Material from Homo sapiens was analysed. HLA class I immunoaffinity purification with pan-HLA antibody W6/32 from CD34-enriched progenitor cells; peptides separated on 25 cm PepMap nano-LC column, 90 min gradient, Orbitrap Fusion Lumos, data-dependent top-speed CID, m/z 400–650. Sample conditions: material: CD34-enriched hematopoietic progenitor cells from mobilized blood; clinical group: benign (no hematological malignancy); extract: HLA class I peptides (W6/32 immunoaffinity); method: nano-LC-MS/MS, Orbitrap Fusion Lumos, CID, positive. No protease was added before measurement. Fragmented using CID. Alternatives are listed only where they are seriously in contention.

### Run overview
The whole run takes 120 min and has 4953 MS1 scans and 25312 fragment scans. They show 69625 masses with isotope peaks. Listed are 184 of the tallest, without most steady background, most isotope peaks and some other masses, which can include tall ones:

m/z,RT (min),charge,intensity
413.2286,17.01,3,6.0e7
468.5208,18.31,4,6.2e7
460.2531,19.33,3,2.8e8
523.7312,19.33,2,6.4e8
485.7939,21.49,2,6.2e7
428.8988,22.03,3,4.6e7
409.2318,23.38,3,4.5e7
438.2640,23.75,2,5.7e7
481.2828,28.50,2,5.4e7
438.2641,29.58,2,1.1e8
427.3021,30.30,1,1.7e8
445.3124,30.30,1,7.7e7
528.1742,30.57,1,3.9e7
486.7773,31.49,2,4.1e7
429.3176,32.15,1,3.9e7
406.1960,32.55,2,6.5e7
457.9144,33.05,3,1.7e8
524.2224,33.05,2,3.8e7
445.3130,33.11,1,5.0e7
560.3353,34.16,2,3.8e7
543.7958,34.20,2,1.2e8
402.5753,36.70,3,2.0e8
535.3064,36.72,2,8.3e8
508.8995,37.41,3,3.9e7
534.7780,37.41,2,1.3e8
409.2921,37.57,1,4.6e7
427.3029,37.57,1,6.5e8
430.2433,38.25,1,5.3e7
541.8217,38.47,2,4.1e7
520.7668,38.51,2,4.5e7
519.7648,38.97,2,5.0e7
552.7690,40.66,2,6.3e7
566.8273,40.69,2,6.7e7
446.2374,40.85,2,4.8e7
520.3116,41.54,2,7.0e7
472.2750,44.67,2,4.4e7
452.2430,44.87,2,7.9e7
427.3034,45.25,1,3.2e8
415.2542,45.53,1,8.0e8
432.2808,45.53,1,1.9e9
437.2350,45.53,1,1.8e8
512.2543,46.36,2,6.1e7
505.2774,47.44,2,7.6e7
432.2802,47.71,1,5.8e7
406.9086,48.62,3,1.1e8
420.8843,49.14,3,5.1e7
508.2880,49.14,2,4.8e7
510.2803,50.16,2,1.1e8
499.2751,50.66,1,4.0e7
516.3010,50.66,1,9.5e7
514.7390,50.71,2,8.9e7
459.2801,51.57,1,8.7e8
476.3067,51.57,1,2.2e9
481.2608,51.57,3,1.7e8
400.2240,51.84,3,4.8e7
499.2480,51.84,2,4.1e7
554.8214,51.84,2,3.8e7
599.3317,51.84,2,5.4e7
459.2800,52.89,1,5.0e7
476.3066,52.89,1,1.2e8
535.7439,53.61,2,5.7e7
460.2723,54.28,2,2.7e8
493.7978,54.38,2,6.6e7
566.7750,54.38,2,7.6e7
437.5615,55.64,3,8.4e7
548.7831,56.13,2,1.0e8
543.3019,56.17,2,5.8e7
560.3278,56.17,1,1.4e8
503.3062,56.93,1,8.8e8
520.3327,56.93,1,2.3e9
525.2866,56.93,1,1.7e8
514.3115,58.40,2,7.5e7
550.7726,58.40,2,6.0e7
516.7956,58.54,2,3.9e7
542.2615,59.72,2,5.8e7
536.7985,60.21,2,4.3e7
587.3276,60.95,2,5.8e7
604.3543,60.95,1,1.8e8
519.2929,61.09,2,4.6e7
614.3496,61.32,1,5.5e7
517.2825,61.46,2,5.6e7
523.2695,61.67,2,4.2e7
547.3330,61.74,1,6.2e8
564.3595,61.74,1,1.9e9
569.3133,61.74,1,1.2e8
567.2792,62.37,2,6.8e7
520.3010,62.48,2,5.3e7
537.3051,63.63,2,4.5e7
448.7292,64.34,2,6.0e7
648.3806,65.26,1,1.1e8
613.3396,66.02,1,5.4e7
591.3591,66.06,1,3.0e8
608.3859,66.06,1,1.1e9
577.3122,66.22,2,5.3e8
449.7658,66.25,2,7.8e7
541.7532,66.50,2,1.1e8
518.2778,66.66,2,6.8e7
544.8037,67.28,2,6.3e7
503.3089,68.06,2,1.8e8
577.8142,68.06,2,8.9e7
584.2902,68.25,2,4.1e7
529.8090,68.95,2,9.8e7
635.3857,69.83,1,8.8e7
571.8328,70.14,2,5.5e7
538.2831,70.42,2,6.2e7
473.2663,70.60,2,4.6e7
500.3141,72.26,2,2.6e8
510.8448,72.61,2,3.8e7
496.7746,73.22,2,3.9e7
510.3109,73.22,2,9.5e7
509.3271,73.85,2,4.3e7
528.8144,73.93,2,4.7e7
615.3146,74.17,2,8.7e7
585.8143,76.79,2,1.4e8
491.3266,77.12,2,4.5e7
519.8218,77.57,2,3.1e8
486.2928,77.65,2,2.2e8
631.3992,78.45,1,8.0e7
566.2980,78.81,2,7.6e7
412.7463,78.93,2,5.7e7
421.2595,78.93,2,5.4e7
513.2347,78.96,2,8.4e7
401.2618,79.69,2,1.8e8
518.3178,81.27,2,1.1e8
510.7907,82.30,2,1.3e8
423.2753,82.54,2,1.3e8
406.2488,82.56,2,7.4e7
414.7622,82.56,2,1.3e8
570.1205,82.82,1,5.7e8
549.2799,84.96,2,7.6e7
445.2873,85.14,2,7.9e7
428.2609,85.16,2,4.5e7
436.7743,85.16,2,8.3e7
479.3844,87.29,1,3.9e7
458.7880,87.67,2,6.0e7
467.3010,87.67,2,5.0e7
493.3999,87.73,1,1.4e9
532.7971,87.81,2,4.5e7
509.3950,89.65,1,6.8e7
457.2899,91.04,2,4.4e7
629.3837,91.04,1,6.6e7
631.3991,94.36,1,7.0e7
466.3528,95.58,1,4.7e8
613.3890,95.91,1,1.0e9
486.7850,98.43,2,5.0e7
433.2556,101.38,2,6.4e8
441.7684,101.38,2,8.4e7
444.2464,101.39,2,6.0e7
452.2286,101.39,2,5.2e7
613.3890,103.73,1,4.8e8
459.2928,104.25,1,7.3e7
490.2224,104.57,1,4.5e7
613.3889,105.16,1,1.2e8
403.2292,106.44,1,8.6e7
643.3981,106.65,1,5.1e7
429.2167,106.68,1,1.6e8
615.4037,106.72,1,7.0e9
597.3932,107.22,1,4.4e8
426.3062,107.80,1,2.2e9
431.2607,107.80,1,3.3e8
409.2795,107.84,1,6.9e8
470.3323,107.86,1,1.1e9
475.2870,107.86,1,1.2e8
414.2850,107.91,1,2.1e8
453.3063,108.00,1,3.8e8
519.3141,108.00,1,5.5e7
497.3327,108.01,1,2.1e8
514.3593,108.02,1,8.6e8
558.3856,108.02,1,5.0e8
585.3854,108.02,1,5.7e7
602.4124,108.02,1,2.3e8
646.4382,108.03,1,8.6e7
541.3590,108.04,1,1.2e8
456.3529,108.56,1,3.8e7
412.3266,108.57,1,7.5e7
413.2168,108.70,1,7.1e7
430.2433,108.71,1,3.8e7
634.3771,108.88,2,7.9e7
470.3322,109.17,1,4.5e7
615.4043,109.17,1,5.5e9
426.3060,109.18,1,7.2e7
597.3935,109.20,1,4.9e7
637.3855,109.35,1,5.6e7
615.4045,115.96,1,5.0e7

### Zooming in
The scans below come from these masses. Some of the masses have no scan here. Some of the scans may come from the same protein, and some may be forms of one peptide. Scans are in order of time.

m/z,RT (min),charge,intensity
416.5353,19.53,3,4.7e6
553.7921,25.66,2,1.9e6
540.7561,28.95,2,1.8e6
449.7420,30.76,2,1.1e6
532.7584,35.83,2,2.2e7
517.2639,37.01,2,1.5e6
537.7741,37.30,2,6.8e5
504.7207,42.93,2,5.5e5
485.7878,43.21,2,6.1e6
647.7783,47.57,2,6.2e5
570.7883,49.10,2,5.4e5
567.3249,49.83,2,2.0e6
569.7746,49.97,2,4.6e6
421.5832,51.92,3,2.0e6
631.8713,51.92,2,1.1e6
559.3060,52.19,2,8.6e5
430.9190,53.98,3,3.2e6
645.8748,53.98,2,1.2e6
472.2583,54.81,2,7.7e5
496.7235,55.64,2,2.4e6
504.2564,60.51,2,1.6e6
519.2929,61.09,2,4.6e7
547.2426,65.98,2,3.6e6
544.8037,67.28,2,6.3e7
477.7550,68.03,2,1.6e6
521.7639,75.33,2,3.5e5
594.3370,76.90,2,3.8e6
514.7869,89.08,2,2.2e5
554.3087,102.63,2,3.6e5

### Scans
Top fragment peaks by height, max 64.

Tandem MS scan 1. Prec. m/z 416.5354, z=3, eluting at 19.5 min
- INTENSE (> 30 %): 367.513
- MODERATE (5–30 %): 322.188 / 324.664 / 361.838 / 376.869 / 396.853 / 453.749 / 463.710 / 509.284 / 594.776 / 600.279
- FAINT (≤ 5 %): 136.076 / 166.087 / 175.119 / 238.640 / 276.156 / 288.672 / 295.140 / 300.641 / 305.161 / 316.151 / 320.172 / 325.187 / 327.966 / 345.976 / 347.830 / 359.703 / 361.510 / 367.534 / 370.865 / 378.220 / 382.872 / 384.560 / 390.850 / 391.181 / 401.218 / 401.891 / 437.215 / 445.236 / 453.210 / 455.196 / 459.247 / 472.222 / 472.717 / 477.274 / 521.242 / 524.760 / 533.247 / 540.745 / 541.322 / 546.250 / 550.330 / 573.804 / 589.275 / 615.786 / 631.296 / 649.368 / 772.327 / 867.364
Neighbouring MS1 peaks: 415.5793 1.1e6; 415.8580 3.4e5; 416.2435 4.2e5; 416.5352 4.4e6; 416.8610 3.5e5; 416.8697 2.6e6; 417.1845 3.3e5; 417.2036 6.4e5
Top hit: RYRGDYDRF (0.99)
From: Heterogeneous nuclear ribonucleoprotein U-like protein 2 (HNRNPUL2, Q1KMD3)
Annotation: {"b5++": 324.66, "b7++": 463.71, "y4+": 600.28, "y2+": 322.19, "b5-NH3++": 316.15, "y3+": 437.22, "b5-NH3+": 631.30, "b8-NH3++": 533.25, "y8++": 546.25, "y1+": 166.09, "b3-NH3+": 459.25, "b3++": 238.64, "y4++": 300.64, "y6+": 772.33, "b7-NH3++": 455.20, "b2+": 320.17, "y2-NH3+": 305.16, "imm Y": 136.08}

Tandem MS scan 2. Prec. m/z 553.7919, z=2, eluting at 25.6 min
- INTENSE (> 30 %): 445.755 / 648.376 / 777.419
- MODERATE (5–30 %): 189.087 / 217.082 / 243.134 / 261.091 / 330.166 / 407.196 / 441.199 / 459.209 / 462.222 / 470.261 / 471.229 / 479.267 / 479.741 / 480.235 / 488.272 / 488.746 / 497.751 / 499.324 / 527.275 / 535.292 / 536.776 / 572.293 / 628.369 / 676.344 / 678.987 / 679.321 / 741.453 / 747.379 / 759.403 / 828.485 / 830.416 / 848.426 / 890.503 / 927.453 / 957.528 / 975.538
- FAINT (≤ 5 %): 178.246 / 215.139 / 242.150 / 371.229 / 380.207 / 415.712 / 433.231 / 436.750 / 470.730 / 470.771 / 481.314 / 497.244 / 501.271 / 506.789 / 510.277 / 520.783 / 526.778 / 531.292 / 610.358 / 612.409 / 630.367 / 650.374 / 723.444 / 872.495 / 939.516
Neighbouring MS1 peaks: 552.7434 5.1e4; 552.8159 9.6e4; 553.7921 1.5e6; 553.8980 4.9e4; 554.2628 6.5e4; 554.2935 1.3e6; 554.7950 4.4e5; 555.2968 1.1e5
Top hit: SELEIKKEM (0.55); alternatively SEELIKKEM (0.20); alternatively another sequence or form (0.25)
Annotation for the leading candidate: {"y7++": 445.76, "y5+": 648.38, "y6+": 777.42, "b2+": 217.08, "b8++": 479.27, "y4+": 535.29, "y7+": 890.50, "y3+": 407.20, "b4+": 459.21, "b7+": 828.49, "y2-H2O+": 261.09, "EL internal": 243.13, "y6-H2O+": 759.40, "b3+": 330.17, "a2+": 189.09, "b5+": 572.29, "b8-H2O++": 470.26, "EIKK internal": 499.32, "b4-H2O+": 441.20, "b8+": 957.53, "EIK internal": 371.23, "y8++": 510.28, "y8-H2O++": 501.27, "EL-CO internal": 215.14, "b8-H2O+": 939.52, "y5-H2O+": 630.37, "y7-H2O++": 436.75, "y7-H2O+": 872.50, "y6-H2O++": 380.21}

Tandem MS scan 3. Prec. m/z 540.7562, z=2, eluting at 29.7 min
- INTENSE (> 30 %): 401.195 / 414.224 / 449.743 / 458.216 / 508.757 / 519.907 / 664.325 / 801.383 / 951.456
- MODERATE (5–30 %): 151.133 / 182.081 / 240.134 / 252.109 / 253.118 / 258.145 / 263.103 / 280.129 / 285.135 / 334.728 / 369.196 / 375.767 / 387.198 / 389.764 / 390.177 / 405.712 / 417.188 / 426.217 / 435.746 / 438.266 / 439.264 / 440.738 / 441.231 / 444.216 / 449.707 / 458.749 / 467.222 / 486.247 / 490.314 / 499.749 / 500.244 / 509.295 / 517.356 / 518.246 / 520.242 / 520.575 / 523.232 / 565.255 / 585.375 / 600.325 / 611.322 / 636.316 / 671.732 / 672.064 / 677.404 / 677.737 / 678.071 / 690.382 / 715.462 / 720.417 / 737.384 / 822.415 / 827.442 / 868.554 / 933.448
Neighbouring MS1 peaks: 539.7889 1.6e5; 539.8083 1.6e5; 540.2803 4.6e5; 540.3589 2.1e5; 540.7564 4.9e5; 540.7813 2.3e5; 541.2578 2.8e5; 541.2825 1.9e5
Top hit: GRM(+15.99)GFVHNF (0.99)
From: RAS guanyl-releasing protein 2 (RASGRP2, Q7LDG7)
Annotation: {"p-CH4SO++": 508.76, "b8++": 458.22, "b7+": 801.38, "b6+": 664.33, "b7++": 401.20, "y3+": 417.19, "b7-CH4SO+": 737.38, "y2+": 280.13, "b6-CH4SO+": 600.33, "y2-NH3+": 263.10, "b5+": 565.26, "b8-NH3++": 449.71}

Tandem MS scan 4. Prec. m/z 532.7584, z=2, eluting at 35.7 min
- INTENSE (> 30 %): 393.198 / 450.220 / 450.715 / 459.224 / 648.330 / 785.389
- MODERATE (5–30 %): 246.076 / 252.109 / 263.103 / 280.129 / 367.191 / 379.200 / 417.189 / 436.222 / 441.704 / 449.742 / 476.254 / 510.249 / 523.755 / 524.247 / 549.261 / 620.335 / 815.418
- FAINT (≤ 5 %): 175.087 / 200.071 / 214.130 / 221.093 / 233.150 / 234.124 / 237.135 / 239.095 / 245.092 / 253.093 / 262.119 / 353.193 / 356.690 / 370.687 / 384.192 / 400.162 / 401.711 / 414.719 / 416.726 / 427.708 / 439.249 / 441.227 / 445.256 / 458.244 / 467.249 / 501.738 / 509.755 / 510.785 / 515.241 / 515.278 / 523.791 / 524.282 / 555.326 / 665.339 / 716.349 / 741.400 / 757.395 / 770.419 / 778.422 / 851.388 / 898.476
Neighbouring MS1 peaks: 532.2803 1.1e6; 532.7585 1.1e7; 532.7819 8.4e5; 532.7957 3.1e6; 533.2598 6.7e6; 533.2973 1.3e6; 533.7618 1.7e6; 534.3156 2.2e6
Against scan 3, the neutral mass is about 16.00 Da lighter. The peaks in common include scan 3's y2+ and y3+. Shifted by that mass, divided by the ion's charge: that scan's b5+ to 549.26, b6+ to 648.33, b7+ to 785.39, b7++ to 393.20, b8++ to 450.22.
Top hit: GRMGFVHNF (0.99)
From: RAS guanyl-releasing protein 2 (RASGRP2, Q7LDG7)
Annotation: {"b8++": 450.22, "b6+": 648.33, "b7+": 785.39, "b7++": 393.20, "p-NH3++": 524.25, "y3+": 417.19, "y2+": 280.13, "a6+": 620.34, "b5+": 549.26, "p-H2O++": 523.76, "y2-NH3+": 263.10, "HN internal": 252.11, "b8-NH3++": 441.70, "y3-NH3+": 400.16, "GFVH internal": 441.23, "y7+": 851.39, "y2-H2O+": 262.12, "a7+": 757.40, "VH internal": 237.14, "b7-H2O++": 384.19, "b2+": 214.13}

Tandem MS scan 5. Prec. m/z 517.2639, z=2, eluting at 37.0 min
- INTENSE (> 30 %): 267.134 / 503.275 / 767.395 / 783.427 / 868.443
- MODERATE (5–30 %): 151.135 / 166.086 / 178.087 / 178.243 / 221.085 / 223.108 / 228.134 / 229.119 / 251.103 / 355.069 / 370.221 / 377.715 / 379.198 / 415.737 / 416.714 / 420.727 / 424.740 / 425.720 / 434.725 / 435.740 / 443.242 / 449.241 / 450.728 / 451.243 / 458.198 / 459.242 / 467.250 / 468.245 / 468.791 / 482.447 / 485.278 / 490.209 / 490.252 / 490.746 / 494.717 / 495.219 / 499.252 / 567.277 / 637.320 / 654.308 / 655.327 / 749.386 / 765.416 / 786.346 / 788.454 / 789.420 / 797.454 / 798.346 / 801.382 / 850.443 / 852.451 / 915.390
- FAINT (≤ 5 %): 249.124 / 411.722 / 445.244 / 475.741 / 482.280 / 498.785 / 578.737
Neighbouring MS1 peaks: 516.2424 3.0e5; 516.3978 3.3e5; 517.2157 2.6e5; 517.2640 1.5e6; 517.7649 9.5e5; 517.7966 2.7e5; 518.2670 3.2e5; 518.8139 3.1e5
Top hit: YSKSTSLTF (0.99)
From: Sentrin-specific protease 3 (SENP3, Q9H4L4)
Annotation: {"b8+": 868.44, "b7+": 767.40, "y2+": 267.13, "y7+": 783.43, "y1+": 166.09, "b8++": 434.73, "b8-H2O++": 425.72, "b5+": 567.28, "b2+": 251.10, "y7-H2O+": 765.42, "a2+": 223.11, "y6+": 655.33, "b6+": 654.31, "b7-H2O+": 749.39, "b3+": 379.20, "y4-H2O+": 449.24, "y6-H2O+": 637.32, "y8-H2O+": 852.45, "y4+": 467.25, "y2-H2O+": 249.12}

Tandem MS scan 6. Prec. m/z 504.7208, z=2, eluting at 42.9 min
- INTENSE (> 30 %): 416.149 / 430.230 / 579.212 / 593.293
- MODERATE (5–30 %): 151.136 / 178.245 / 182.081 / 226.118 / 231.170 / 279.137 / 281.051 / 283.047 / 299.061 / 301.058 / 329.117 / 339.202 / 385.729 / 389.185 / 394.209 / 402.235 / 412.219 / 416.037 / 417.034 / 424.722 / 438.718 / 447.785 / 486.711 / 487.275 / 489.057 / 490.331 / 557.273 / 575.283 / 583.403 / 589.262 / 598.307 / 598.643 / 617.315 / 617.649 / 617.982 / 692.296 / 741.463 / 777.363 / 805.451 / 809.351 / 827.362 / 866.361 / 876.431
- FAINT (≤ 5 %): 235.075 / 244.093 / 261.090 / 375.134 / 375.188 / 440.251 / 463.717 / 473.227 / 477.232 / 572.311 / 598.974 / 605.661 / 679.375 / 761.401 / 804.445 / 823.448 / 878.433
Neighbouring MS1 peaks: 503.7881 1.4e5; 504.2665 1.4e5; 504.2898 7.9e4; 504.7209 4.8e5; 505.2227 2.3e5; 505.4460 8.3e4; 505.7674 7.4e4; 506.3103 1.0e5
Top hit: AASSIYSM(+15.99)Y (0.99)
From: Apoptosis-stimulating of p53 protein 2 (TP53BP2, Q13625)
Annotation: {"y4+": 579.21, "y3+": 416.15, "b6+": 593.29, "b5+": 430.23, "b5-H2O+": 412.22, "b6-H2O+": 575.28, "b8+": 827.36, "b8-H2O+": 809.35, "y1+": 182.08, "y2+": 329.12, "y7+": 866.36, "y5+": 692.30, "a5+": 402.24, "SM(+15.99) internal": 235.08}

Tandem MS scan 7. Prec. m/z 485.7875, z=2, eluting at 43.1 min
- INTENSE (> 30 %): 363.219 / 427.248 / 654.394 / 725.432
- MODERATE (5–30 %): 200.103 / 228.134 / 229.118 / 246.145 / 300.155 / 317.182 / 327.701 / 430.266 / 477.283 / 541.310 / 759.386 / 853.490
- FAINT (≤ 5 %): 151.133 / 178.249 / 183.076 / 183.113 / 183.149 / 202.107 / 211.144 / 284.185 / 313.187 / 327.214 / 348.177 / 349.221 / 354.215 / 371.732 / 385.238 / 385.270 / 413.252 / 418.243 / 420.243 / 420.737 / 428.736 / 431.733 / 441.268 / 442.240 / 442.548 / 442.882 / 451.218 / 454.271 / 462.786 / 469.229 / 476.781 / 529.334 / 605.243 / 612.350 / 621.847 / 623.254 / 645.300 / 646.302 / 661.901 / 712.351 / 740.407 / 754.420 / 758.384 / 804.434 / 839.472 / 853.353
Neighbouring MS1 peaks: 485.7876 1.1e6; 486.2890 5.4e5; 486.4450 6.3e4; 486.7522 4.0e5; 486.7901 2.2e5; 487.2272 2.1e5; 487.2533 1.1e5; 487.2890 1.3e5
Top hit: RVADVIAQV (0.99)
From: Transient receptor potential cation channel subfamily M member 2 (TRPM2, O94759)
Annotation: {"b6+": 654.39, "b8++": 427.25, "b7++": 363.22, "b7+": 725.43, "b5+": 541.31, "AQ internal": 200.10, "y3+": 317.18, "b8+": 853.49, "y2+": 246.15, "y2-H2O+": 228.13, "y4+": 430.27, "y3-NH3+": 300.16, "y2-NH3+": 229.12, "b6++": 327.70, "p-H2O++": 476.78, "IAQ internal": 313.19, "b4+": 442.24, "b8-H2O++": 418.24, "b7-H2O++": 354.22, "b3+": 327.21, "y5+": 529.33}

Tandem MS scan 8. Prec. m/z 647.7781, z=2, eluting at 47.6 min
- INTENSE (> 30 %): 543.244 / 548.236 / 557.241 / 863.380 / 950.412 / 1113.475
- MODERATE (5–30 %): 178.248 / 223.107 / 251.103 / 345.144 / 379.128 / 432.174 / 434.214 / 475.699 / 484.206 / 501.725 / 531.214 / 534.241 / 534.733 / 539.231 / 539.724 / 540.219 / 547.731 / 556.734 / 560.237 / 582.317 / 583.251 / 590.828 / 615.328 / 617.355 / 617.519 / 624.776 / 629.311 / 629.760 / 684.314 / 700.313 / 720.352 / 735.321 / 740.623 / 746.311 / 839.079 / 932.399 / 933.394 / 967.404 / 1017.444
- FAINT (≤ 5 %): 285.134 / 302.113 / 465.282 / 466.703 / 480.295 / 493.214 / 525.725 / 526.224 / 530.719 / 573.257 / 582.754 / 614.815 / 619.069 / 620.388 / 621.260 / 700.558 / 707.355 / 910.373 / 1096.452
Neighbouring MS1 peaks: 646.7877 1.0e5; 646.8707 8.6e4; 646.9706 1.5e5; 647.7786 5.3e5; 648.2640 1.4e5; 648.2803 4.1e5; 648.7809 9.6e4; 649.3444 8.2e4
Top hit: YNRDWQSYY (0.99)
From: Heterogeneous nuclear ribonucleoprotein U-like protein 2 (HNRNPUL2, Q1KMD3)
Annotation: {"b8++": 557.24, "b6+": 863.38, "b8-H2O++": 548.24, "b7+": 950.41, "b8+": 1113.48, "b5+": 735.32, "y2+": 345.14, "SY-CO internal": 223.11, "y3+": 432.17, "b3+": 434.21, "SY internal": 251.10, "y4+": 560.24, "y7+": 1017.44, "b7-H2O+ 13C": 933.39, "b7-H2O+": 932.40, "y5+": 746.31, "b8-NH3+": 1096.45, "b7-H2O++": 466.70, "DW internal": 302.11}

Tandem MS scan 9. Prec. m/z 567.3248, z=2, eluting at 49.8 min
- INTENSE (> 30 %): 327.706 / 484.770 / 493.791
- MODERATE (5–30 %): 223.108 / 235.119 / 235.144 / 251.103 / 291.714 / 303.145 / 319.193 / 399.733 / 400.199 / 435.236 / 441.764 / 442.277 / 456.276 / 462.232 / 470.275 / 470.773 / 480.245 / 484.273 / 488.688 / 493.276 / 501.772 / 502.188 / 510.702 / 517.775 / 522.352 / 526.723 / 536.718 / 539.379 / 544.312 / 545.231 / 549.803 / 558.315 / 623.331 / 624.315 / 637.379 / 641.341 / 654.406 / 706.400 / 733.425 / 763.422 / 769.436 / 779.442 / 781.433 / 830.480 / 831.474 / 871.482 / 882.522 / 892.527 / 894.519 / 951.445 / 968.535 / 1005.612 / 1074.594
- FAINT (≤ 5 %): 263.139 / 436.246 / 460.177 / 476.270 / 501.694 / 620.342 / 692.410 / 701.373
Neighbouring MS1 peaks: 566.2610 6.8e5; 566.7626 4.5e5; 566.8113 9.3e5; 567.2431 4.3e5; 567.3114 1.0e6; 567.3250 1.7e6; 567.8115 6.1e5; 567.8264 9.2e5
Top hit: RRILDGSLGF (0.90)
From: Zinc transporter ZIP11 (SLC39A11, Q8N1S5)
Annotation: {"b5++": 327.71, "b5+": 654.41, "p-H2O++": 558.32, "y2+": 223.11, "b5-NH3+": 637.38, "b7-NH3+": 781.43, "b8-NH3+": 894.52, "y5+": 480.25, "b4+": 539.38, "b5-NH3++": 319.19, "b8++": 456.28, "y5-H2O+": 462.23, "b4-NH3+": 522.35, "b7++": 399.73, "b9-NH3++": 476.27}
Likely interfering peptide: VYGIRLEHF (2+, m/z 567.31): b2+ 263.14, y2+ 303.15, y5+ 701.37, b7+ 831.47, y7+ 871.48, b8+ 968.54

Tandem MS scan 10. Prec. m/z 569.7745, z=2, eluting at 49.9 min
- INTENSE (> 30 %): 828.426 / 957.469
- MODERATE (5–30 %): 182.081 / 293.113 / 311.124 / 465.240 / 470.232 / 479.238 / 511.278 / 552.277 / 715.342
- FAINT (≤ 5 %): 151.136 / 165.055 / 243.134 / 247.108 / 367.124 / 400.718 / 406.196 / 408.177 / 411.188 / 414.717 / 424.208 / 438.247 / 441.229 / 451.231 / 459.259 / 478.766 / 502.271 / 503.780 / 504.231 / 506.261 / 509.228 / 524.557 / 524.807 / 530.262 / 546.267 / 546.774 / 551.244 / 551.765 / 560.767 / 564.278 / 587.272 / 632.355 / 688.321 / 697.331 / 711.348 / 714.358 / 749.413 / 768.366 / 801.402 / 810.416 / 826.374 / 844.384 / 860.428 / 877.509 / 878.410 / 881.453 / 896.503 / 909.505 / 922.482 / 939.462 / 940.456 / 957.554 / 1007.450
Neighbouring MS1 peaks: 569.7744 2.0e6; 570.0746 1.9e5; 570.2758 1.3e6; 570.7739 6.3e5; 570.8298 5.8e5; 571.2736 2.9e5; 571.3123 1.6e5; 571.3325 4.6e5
Top hit: AEHLTYLEY (0.99)
From: RAS guanyl-releasing protein 2 (RASGRP2, Q7LDG7)
Annotation: {"b8+": 957.47, "b7+": 828.43, "y2-H2O+": 293.11, "b8++": 479.24, "y1+": 182.08, "b6+": 715.34, "b8-H2O++": 470.23, "y2+": 311.12, "b5+": 552.28, "p-H2O++": 560.77, "y3+": 424.21, "y4+": 587.27, "LE internal": 243.13, "b6-H2O+": 697.33, "b4+": 451.23, "y3-H2O+": 406.20, "y5+": 688.32, "b7-H2O+": 810.42, "b8-H2O+": 939.46, "b7++": 414.72, "y6+": 801.40}

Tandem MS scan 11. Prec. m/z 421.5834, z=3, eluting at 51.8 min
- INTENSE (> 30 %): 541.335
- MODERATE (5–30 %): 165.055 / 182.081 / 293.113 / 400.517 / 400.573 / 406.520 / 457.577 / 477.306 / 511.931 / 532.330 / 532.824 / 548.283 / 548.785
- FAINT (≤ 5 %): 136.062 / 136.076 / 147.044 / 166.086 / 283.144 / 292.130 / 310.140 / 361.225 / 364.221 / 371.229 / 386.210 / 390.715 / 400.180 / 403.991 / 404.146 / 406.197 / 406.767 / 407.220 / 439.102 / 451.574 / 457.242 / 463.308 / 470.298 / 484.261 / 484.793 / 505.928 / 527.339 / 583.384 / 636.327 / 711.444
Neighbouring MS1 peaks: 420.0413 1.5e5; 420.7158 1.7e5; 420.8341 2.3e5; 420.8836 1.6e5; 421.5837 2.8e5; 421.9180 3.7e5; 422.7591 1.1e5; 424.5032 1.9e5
Top hit: KEIKDILIQY (0.90)
From: Small ribosomal subunit protein uS9 (RPS16, P62249)
Annotation: {"b9++": 541.34, "y1+": 182.08, "b8++": 477.31, "b9-NH3++": 532.82, "b9-H2O++": 532.33, "y2-NH3+": 293.11, "imm Y": 136.08, "b3+": 371.23, "y2+": 310.14, "b6++": 364.22, "y3-NH3+": 406.20, "IKDI internal": 470.30, "y2-H2O+": 292.13}

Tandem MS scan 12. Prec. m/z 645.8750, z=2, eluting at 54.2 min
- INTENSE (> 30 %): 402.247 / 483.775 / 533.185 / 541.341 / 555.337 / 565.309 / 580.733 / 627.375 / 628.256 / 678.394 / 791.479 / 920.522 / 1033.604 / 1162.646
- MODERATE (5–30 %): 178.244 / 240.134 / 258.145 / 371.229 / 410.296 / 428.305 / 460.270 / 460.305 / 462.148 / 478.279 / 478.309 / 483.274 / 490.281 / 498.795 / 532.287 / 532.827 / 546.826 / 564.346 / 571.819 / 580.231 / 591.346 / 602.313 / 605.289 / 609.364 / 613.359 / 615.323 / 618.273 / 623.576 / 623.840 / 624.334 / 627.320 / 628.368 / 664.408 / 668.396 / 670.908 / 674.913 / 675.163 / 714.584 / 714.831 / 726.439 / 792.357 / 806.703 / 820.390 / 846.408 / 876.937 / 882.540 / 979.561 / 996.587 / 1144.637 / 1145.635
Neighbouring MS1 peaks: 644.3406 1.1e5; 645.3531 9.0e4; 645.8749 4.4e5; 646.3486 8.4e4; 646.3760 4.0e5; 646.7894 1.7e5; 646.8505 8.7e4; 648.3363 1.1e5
Top hit: KEIEILRNLY (0.99)
From: Tyrosine-protein kinase JAK1 (JAK1, P23458)
Annotation: {"b9++": 555.34, "y8+": 1033.60, "y9+": 1162.65, "y7+": 920.52, "y5+": 678.39, "y6+": 791.48, "y4+": 565.31, "b8++": 498.80, "b9-NH3++": 546.83, "b8-NH3++": 490.28, "b7+": 882.54, "b8+": 996.59, "b6+": 726.44, "b5+": 613.36, "b3+": 371.23, "b2-H2O+": 240.13, "b8-NH3+": 979.56, "b2+": 258.15, "y9-H2O+ 13C": 1145.64, "y9-H2O+": 1144.64}

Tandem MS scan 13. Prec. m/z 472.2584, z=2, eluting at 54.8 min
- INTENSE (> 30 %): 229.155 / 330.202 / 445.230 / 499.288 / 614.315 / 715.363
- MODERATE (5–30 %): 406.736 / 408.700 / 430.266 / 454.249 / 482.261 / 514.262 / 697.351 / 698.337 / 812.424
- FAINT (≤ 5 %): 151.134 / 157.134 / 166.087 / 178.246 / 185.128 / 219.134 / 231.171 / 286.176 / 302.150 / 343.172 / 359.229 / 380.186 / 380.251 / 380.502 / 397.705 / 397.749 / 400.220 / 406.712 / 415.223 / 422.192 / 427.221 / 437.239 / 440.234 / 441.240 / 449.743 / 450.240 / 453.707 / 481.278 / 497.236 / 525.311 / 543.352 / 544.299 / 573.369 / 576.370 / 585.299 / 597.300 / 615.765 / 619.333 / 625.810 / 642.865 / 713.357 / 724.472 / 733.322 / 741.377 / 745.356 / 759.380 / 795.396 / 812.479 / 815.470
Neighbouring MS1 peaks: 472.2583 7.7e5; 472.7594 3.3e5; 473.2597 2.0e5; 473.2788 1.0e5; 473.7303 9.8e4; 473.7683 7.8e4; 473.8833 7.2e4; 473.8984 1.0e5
Top hit: ALTNVDTPL (0.99)
From: Cell division cycle 5-like protein (CDC5L, Q99459)
Annotation: {"b6+": 614.32, "y3+": 330.20, "b5+": 499.29, "y4+": 445.23, "y2+": 229.16, "b7+": 715.36, "b7-H2O+": 697.35, "b7-NH3+": 698.34, "b5-NH3+": 482.26, "y4-H2O+": 427.22, "y5+": 544.30, "y7-H2O+": 741.38, "b4+": 400.22, "b3+": 286.18, "b5-H2O+": 481.28, "b2+": 185.13, "b8-NH3+": 795.40, "a2+": 157.13}

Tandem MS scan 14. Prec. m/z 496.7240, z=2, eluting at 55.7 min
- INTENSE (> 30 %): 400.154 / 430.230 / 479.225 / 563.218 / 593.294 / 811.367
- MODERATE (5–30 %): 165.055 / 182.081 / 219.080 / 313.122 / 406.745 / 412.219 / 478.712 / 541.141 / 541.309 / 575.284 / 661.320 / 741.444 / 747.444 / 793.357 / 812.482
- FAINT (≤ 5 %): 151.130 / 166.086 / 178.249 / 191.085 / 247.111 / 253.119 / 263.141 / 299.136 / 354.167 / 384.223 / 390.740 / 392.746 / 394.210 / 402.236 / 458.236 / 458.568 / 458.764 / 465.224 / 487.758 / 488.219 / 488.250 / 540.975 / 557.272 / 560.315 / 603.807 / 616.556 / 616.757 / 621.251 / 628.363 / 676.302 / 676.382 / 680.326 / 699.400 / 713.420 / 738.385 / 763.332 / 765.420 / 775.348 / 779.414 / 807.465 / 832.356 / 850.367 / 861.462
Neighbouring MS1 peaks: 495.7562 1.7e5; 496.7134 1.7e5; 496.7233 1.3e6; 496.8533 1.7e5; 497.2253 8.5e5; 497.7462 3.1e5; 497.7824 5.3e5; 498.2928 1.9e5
Relative to scan 6, this peptide measures about 15.99 Da lighter. Recurring here: scan 6's b5+, b6+ and y1+. Moved by the same mass: that scan's b8+ to 811.37, y2+ to 313.12, y3+ to 400.15, y4+ to 563.22, y5+ to 676.30.
Top hit: AASSIYSMY (0.99)
From: Apoptosis-stimulating of p53 protein 2 (TP53BP2, Q13625)
Annotation: {"y4+": 563.22, "b6+": 593.29, "y3+": 400.15, "b5+": 430.23, "b8+": 811.37, "b5-H2O+": 412.22, "y1+": 182.08, "b8-H2O+": 793.36, "b6-H2O+": 575.28, "y2+": 313.12, "SM internal": 219.08, "y5+": 676.30, "b7+": 680.33, "SM-CO internal": 191.09, "a5+": 402.24, "y7+": 850.37, "b4-H2O+": 299.14, "y7-H2O+": 832.36, "y6+": 763.33}
Likely interfering peptide: VRIGAMLAY (2+, m/z 497.28): y2+ 253.12, b6+ 628.36, y7+ 738.39, b7+ 741.44, b8+ 812.48

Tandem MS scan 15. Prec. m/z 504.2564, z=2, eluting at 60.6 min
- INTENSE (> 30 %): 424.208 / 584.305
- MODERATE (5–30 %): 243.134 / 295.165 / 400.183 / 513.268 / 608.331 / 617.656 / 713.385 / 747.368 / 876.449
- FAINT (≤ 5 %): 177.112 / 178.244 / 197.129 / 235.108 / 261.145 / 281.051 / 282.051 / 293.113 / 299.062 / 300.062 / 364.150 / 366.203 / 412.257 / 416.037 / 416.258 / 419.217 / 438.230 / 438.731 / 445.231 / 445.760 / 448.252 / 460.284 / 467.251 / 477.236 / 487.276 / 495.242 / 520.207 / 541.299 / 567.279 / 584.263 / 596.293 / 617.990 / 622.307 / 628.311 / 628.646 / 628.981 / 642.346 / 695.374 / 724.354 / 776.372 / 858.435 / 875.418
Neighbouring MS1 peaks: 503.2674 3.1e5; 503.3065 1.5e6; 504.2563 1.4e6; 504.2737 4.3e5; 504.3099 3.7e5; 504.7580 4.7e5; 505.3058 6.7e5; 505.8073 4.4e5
Top hit: AEAQLAYEL (0.99)
From: Flotillin-2 (FLOT2, Q14254)
Annotation: {"b6+": 584.31, "y3+": 424.21, "b7+": 747.37, "b5+": 513.27, "y2-H2O+": 243.13, "y5+": 608.33, "b4+": 400.18, "YE internal": 293.11, "y2+": 261.15, "AYE internal": 364.15, "b6-NH3+": 567.28, "y4+": 495.24, "AY internal": 235.11, "y4-H2O+": 477.24}
Likely interfering peptide: ALVQETAYI (2+, m/z 504.27): y2+ 295.17, y3+ 366.20, b4+ 412.26, y4+ 467.25, b5+ 541.30, y5+ 596.29, b6+ 642.35, b7+ 713.39, y6+ 724.35, b8+ 876.45

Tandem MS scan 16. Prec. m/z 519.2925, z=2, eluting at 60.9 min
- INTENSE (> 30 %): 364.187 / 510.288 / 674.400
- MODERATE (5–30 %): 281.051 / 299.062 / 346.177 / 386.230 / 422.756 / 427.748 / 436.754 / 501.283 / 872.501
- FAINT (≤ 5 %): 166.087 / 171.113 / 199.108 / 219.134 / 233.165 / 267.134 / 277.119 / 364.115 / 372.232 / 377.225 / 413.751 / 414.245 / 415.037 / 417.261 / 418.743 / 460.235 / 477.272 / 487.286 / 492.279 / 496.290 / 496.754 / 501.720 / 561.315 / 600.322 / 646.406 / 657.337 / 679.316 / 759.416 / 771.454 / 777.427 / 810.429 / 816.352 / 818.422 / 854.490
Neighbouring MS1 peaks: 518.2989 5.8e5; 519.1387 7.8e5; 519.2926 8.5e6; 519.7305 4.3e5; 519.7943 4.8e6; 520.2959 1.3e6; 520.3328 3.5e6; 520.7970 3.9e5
Top hit: FLRGSLPTF (0.99)
From: Platelet glycoprotein Ib alpha chain (GP1BA, P07359)
Annotation: {"b6+": 674.40, "p-H2O++": 510.29, "y3+": 364.19, "b8++": 436.75, "y3-H2O+": 346.18, "b8+": 872.50, "b8-H2O++": 427.75, "b7++": 386.23, "b5+": 561.32, "y7+": 777.43, "PT internal": 199.11, "y1+": 166.09, "y2+": 267.13, "b3+": 417.26, "y4+": 477.27, "b7-H2O++": 377.23, "y7-H2O+": 759.42, "PT-CO internal": 171.11, "a6+": 646.41, "b8-H2O+": 854.49, "b7+": 771.45, "LRGS internal": 414.25, "a2+": 233.17}

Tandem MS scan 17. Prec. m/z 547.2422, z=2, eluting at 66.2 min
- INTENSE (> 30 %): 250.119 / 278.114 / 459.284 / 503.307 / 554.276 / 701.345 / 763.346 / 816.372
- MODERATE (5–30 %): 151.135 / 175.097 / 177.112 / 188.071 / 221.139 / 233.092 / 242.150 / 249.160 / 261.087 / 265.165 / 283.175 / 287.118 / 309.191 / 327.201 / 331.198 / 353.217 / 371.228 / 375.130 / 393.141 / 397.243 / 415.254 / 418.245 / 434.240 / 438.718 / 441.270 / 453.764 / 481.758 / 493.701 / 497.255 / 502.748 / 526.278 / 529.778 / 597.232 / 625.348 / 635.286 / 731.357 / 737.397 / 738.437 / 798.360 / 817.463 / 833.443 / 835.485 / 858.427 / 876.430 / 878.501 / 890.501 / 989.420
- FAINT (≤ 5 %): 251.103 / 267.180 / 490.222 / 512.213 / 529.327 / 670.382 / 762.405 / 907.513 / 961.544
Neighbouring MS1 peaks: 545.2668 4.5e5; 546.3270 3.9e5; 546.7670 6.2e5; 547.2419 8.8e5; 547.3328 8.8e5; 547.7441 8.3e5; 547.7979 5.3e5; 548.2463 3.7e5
Top hit: NYDFGPIHM (0.99)
From: E3 ubiquitin-protein ligase RNF216 (RNF216, Q9NWF9)
Annotation: {"y7+": 816.37, "y6+": 701.35, "y5+": 554.28, "a2+": 250.12, "b2+": 278.11, "y4+": 497.26, "b3+": 393.14, "b5+": 597.23, "b2-NH3+": 261.09, "b3-H2O+": 375.13, "y7-H2O+": 798.36, "y2+": 287.12, "y8++": 490.22}
Likely interfering peptide: MLQDFQIQA (2+, m/z 547.27): y3+ 331.20, b5+ 635.29, b6+ 763.35, b7+ 876.43

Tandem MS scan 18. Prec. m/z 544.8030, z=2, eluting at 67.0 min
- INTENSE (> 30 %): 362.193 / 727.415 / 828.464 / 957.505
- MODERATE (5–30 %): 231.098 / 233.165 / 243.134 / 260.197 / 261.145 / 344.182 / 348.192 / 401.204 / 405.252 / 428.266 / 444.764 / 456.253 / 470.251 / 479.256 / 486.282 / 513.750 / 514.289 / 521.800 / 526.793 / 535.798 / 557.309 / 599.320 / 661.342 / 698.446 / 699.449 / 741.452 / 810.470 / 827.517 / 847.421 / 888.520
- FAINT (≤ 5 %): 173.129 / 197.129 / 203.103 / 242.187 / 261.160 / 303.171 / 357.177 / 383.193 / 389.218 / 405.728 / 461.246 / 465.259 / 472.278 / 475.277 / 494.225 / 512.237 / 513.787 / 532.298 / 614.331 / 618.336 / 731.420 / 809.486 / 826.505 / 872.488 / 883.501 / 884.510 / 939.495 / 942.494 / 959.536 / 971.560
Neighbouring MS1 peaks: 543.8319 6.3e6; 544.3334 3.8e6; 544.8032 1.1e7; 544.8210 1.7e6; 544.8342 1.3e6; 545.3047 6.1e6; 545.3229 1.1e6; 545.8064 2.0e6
Top hit: KLWEGLTEL (0.99)
From: RAS guanyl-releasing protein 2 (RASGRP2, Q7LDG7)
Annotation: {"b8+": 957.51, "b6+": 727.42, "b7+": 828.46, "y3+": 362.19, "b8-H2O++": 470.25, "b4+": 557.31, "p-H2O++": 535.80, "y6+": 661.34, "b3+": 428.27, "TE internal": 231.10, "b8++": 479.26, "y2-H2O+": 243.13, "y7+": 847.42, "y5-H2O+": 514.29, "y2+": 261.15, "EGLT internal": 401.20, "y3-H2O+": 344.18, "b2+": 242.19, "y5+": 532.30, "y8-H2O+": 942.49, "b5+": 614.33, "TE-CO internal": 203.10, "y4+": 475.28, "b8-H2O+": 939.50, "b7-H2O++": 405.73}
Likely interfering peptide: NEILGSLRW (2+, m/z 544.30): b3+ 357.18, y5+ 618.34, y6+ 731.42, b8+ 883.50

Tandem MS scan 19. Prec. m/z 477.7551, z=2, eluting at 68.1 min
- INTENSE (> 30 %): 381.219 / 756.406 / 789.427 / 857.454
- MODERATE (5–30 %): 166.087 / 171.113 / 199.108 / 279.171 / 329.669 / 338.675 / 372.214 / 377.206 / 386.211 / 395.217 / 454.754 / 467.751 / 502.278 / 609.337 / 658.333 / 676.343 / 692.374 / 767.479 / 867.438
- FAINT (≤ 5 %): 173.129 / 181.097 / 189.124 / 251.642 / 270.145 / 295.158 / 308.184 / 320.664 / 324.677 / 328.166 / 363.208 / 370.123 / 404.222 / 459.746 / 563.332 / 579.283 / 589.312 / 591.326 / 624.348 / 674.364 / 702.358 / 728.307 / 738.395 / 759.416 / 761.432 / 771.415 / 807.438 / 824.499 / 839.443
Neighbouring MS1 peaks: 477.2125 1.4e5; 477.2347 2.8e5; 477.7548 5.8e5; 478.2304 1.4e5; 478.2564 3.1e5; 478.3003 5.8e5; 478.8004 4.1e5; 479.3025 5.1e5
Top hit: PTFRSSLF (0.99)
From: Platelet glycoprotein Ib alpha chain (GP1BA, P07359)
Annotation: {"b7+": 789.43, "y6+": 756.41, "y7+": 857.45, "b7-H2O++": 386.21, "b6+": 676.34, "y1+": 166.09, "b7++": 395.22, "b4+": 502.28, "b2+": 199.11, "y5+": 609.34, "a2+": 171.11, "y2+": 279.17, "b6++": 338.68, "b6-H2O++": 329.67, "b6-H2O+": 658.33, "a7+": 761.43, "b5+": 589.31, "y5-H2O+": 591.33, "y7-H2O+": 839.44, "b5++": 295.16, "b7-H2O+": 771.42, "b3-H2O+": 328.17, "b4++": 251.64, "y6-H2O+": 738.40, "b2-H2O+": 181.10}

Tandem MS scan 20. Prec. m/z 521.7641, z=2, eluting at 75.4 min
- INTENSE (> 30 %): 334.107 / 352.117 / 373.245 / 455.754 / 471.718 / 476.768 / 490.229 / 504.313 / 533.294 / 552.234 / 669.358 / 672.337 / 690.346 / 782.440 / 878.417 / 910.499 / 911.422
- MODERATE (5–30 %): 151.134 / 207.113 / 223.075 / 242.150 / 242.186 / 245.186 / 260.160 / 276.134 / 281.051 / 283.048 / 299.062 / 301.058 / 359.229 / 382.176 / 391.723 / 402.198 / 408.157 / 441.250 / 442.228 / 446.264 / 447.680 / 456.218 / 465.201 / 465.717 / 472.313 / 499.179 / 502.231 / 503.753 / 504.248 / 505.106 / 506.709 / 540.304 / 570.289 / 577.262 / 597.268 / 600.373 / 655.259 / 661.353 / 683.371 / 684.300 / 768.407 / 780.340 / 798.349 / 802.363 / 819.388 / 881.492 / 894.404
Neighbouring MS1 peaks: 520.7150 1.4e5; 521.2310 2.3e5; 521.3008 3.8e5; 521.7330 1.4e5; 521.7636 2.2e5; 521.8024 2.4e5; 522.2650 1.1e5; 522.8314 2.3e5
Top hit: SFFQSSNLI (0.98)
From: Zinc finger protein 22 (ZNF22, P17026)
Annotation: {"b8+": 911.42, "y5+": 533.29, "b3+": 382.18, "b8-NH3+": 894.40, "b5+": 597.27, "y3+": 359.23, "y4+": 446.26, "b7+": 798.35, "y2+": 245.19, "y6+": 661.35, "b6+": 684.30, "b7-H2O+": 780.34, "a2+": 207.11}
Likely interfering peptide: AELQQVLQL (2+, m/z 521.30): y2+ 260.16, y3+ 373.25, b4+ 442.23, y4+ 472.31, b5+ 570.29, y5+ 600.37, b6+ 669.36, b7+ 782.44, b8+ 910.50

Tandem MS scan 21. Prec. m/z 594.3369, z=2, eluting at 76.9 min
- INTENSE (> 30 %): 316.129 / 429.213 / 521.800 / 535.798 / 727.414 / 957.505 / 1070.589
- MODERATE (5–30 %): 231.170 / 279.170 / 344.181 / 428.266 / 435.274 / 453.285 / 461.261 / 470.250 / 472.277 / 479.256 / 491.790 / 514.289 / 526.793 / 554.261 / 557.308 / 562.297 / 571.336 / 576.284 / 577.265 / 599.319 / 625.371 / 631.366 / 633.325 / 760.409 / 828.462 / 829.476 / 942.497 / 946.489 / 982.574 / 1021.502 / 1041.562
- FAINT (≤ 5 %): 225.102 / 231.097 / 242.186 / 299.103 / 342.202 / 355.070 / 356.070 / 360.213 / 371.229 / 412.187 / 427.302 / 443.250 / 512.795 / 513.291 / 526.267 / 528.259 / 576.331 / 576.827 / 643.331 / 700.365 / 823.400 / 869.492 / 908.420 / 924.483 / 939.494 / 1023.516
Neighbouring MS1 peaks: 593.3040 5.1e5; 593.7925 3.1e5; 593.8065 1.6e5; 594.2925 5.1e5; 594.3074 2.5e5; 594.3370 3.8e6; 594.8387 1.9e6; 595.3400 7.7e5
Relative to scan 18, the neutral mass is about 99.07 Da heavier. Shared peaks include scan 18's b2+, b3+, b4+, b6+, b7+, b8+ and b8++. Shifted by that mass: scan 18's y2+ to 360.21 (y3+ here), y3+ to 461.26 (y4+ here), y5+ to 631.37 (y6+ here), y6+ to 760.41 (y7+ here), y7+ to 946.49 (y8+ here).
Top hit: KLWEGLTELV (0.99)
From: RAS guanyl-releasing protein 2 (RASGRP2, Q7LDG7)
Annotation: {"b9++": 535.80, "b8+": 957.51, "b6+": 727.41, "b9+": 1070.59, "LWE internal": 429.21, "WE internal": 316.13, "y4+": 461.26, "b9-H2O++": 526.79, "b7+": 828.46, "b4+": 557.31, "y2+": 231.17, "b3+": 428.27, "y7+": 760.41, "b8++": 479.26, "LTE internal": 344.18, "b8-H2O++": 470.25, "y6+": 631.37, "y9-H2O+": 1041.56, "y8+": 946.49, "y3+": 360.21, "TE internal": 231.10, "b2+": 242.19, "y3-H2O+": 342.20, "y4-H2O+": 443.25, "b8-H2O+": 939.49}

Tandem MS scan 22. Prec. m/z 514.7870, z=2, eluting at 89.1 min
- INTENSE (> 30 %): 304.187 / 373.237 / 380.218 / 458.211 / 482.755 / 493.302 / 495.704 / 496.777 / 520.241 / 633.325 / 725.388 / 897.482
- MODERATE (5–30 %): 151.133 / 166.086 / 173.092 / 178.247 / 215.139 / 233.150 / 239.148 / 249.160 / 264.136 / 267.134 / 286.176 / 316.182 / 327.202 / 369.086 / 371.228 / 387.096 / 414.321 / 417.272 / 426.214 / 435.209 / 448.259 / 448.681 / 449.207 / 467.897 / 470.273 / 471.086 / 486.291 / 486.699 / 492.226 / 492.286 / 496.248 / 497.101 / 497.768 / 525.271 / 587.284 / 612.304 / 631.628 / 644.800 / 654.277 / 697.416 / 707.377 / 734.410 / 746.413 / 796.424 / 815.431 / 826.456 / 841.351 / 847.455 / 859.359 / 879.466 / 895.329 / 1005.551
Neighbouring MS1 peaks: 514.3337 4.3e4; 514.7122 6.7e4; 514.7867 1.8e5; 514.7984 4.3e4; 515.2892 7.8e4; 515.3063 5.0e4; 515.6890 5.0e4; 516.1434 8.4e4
Top hit: LYTFSLATL (0.99)
From: Platelet glycoprotein Ib alpha chain (GP1BA, P07359)
Annotation: {"b6+": 725.39, "y3+": 304.19, "b7+": 796.42, "y7-H2O+": 734.41, "y2+": 233.15, "b5+": 612.30, "y4+": 417.27, "b6-H2O+": 707.38, "y3-H2O+": 286.18, "y5-H2O+": 486.29, "b8-H2O+": 879.47, "b4+": 525.27, "a2+": 249.16, "y2-H2O+": 215.14}

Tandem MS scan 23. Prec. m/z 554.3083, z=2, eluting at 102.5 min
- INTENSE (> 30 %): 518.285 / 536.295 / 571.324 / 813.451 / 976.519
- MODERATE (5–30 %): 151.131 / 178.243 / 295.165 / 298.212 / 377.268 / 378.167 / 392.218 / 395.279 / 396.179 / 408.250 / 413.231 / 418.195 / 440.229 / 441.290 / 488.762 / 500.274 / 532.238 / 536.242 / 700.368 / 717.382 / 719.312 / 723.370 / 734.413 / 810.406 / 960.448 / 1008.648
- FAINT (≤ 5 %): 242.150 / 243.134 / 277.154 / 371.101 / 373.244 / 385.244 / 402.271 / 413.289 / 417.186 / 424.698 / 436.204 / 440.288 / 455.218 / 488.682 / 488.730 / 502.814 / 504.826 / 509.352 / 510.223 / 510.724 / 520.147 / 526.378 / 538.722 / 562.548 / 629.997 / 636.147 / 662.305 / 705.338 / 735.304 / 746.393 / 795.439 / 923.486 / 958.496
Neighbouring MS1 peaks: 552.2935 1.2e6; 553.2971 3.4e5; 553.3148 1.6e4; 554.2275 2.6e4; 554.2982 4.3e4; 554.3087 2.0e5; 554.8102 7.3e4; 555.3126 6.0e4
Top hit: ALLSWEIYL (0.99)
From: Transient receptor potential cation channel subfamily M member 2 (TRPM2, O94759)
Annotation: {"b7+": 813.45, "b5+": 571.32, "b8+": 976.52, "y2+": 295.17, "b6+": 700.37, "y3+": 408.25, "y5+": 723.37, "y6+": 810.41, "b3+": 298.21, "b4+": 385.24, "y2-H2O+": 277.15, "b7-H2O+": 795.44, "b8-H2O+": 958.50, "y7+": 923.49}

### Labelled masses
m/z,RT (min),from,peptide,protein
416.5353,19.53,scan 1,RYRGDYDRF,HNRNPUL2
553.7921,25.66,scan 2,SELEIKKEM (uncertain),-
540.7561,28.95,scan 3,GRM(+15.99)GFVHNF,RASGRP2
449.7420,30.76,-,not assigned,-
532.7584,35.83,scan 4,GRMGFVHNF,RASGRP2
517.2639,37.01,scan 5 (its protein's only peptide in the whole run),YSKSTSLTF,SENP3 (rests on one peptide)
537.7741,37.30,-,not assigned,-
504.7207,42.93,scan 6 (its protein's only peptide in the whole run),AASSIYSM(+15.99)Y,TP53BP2 (rests on one peptide)
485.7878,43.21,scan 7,RVADVIAQV,TRPM2
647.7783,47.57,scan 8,YNRDWQSYY,HNRNPUL2
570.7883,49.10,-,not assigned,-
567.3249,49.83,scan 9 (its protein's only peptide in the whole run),RRILDGSLGF,SLC39A11 (rests on one peptide)
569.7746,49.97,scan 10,AEHLTYLEY,RASGRP2
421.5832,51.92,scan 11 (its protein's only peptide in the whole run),KEIKDILIQY,RPS16 (rests on one peptide)
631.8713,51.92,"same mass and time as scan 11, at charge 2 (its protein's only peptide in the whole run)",KEIKDILIQY,RPS16 (rests on one peptide)
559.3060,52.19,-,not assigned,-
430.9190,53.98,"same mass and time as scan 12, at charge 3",KEIEILRNLY,JAK1
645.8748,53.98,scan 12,KEIEILRNLY,JAK1
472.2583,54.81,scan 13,ALTNVDTPL,CDC5L
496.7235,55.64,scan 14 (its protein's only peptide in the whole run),AASSIYSMY,TP53BP2 (rests on one peptide)
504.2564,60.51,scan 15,AEAQLAYEL,FLOT2
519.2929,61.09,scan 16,FLRGSLPTF,GP1BA
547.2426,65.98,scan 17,NYDFGPIHM,RNF216
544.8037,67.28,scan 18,KLWEGLTEL,RASGRP2
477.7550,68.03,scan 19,PTFRSSLF,GP1BA
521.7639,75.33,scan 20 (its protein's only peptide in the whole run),SFFQSSNLI,ZNF22 (rests on one peptide)
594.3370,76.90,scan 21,KLWEGLTELV,RASGRP2
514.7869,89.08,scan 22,LYTFSLATL,GP1BA
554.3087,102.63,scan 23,ALLSWEIYL,TRPM2

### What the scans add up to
- Scans 1 and 8: 2 peptides of Heterogeneous nuclear ribonucleoprotein U-like protein 2 (HNRNPUL2, Q1KMD3). These scans cover residues 693-701 and 718-726 of its 747 residues.
- Scans 3, 4, 10, 18 and 21: 4 peptides of RAS guanyl-releasing protein 2 (RASGRP2, Q7LDG7). These scans cover residues 159-167, 271-280 and 493-501 of its 609 residues.
- Scans 7 and 23: 2 peptides of Transient receptor potential cation channel subfamily M member 2 (TRPM2, O94759). These scans cover residues 358-366 and 1120-1128 of its 1503 residues.
- Scans 16, 19 and 22: 3 peptides of Platelet glycoprotein Ib alpha chain (GP1BA, P07359). These scans cover residues 59-67 and 597-610 of its 652 residues.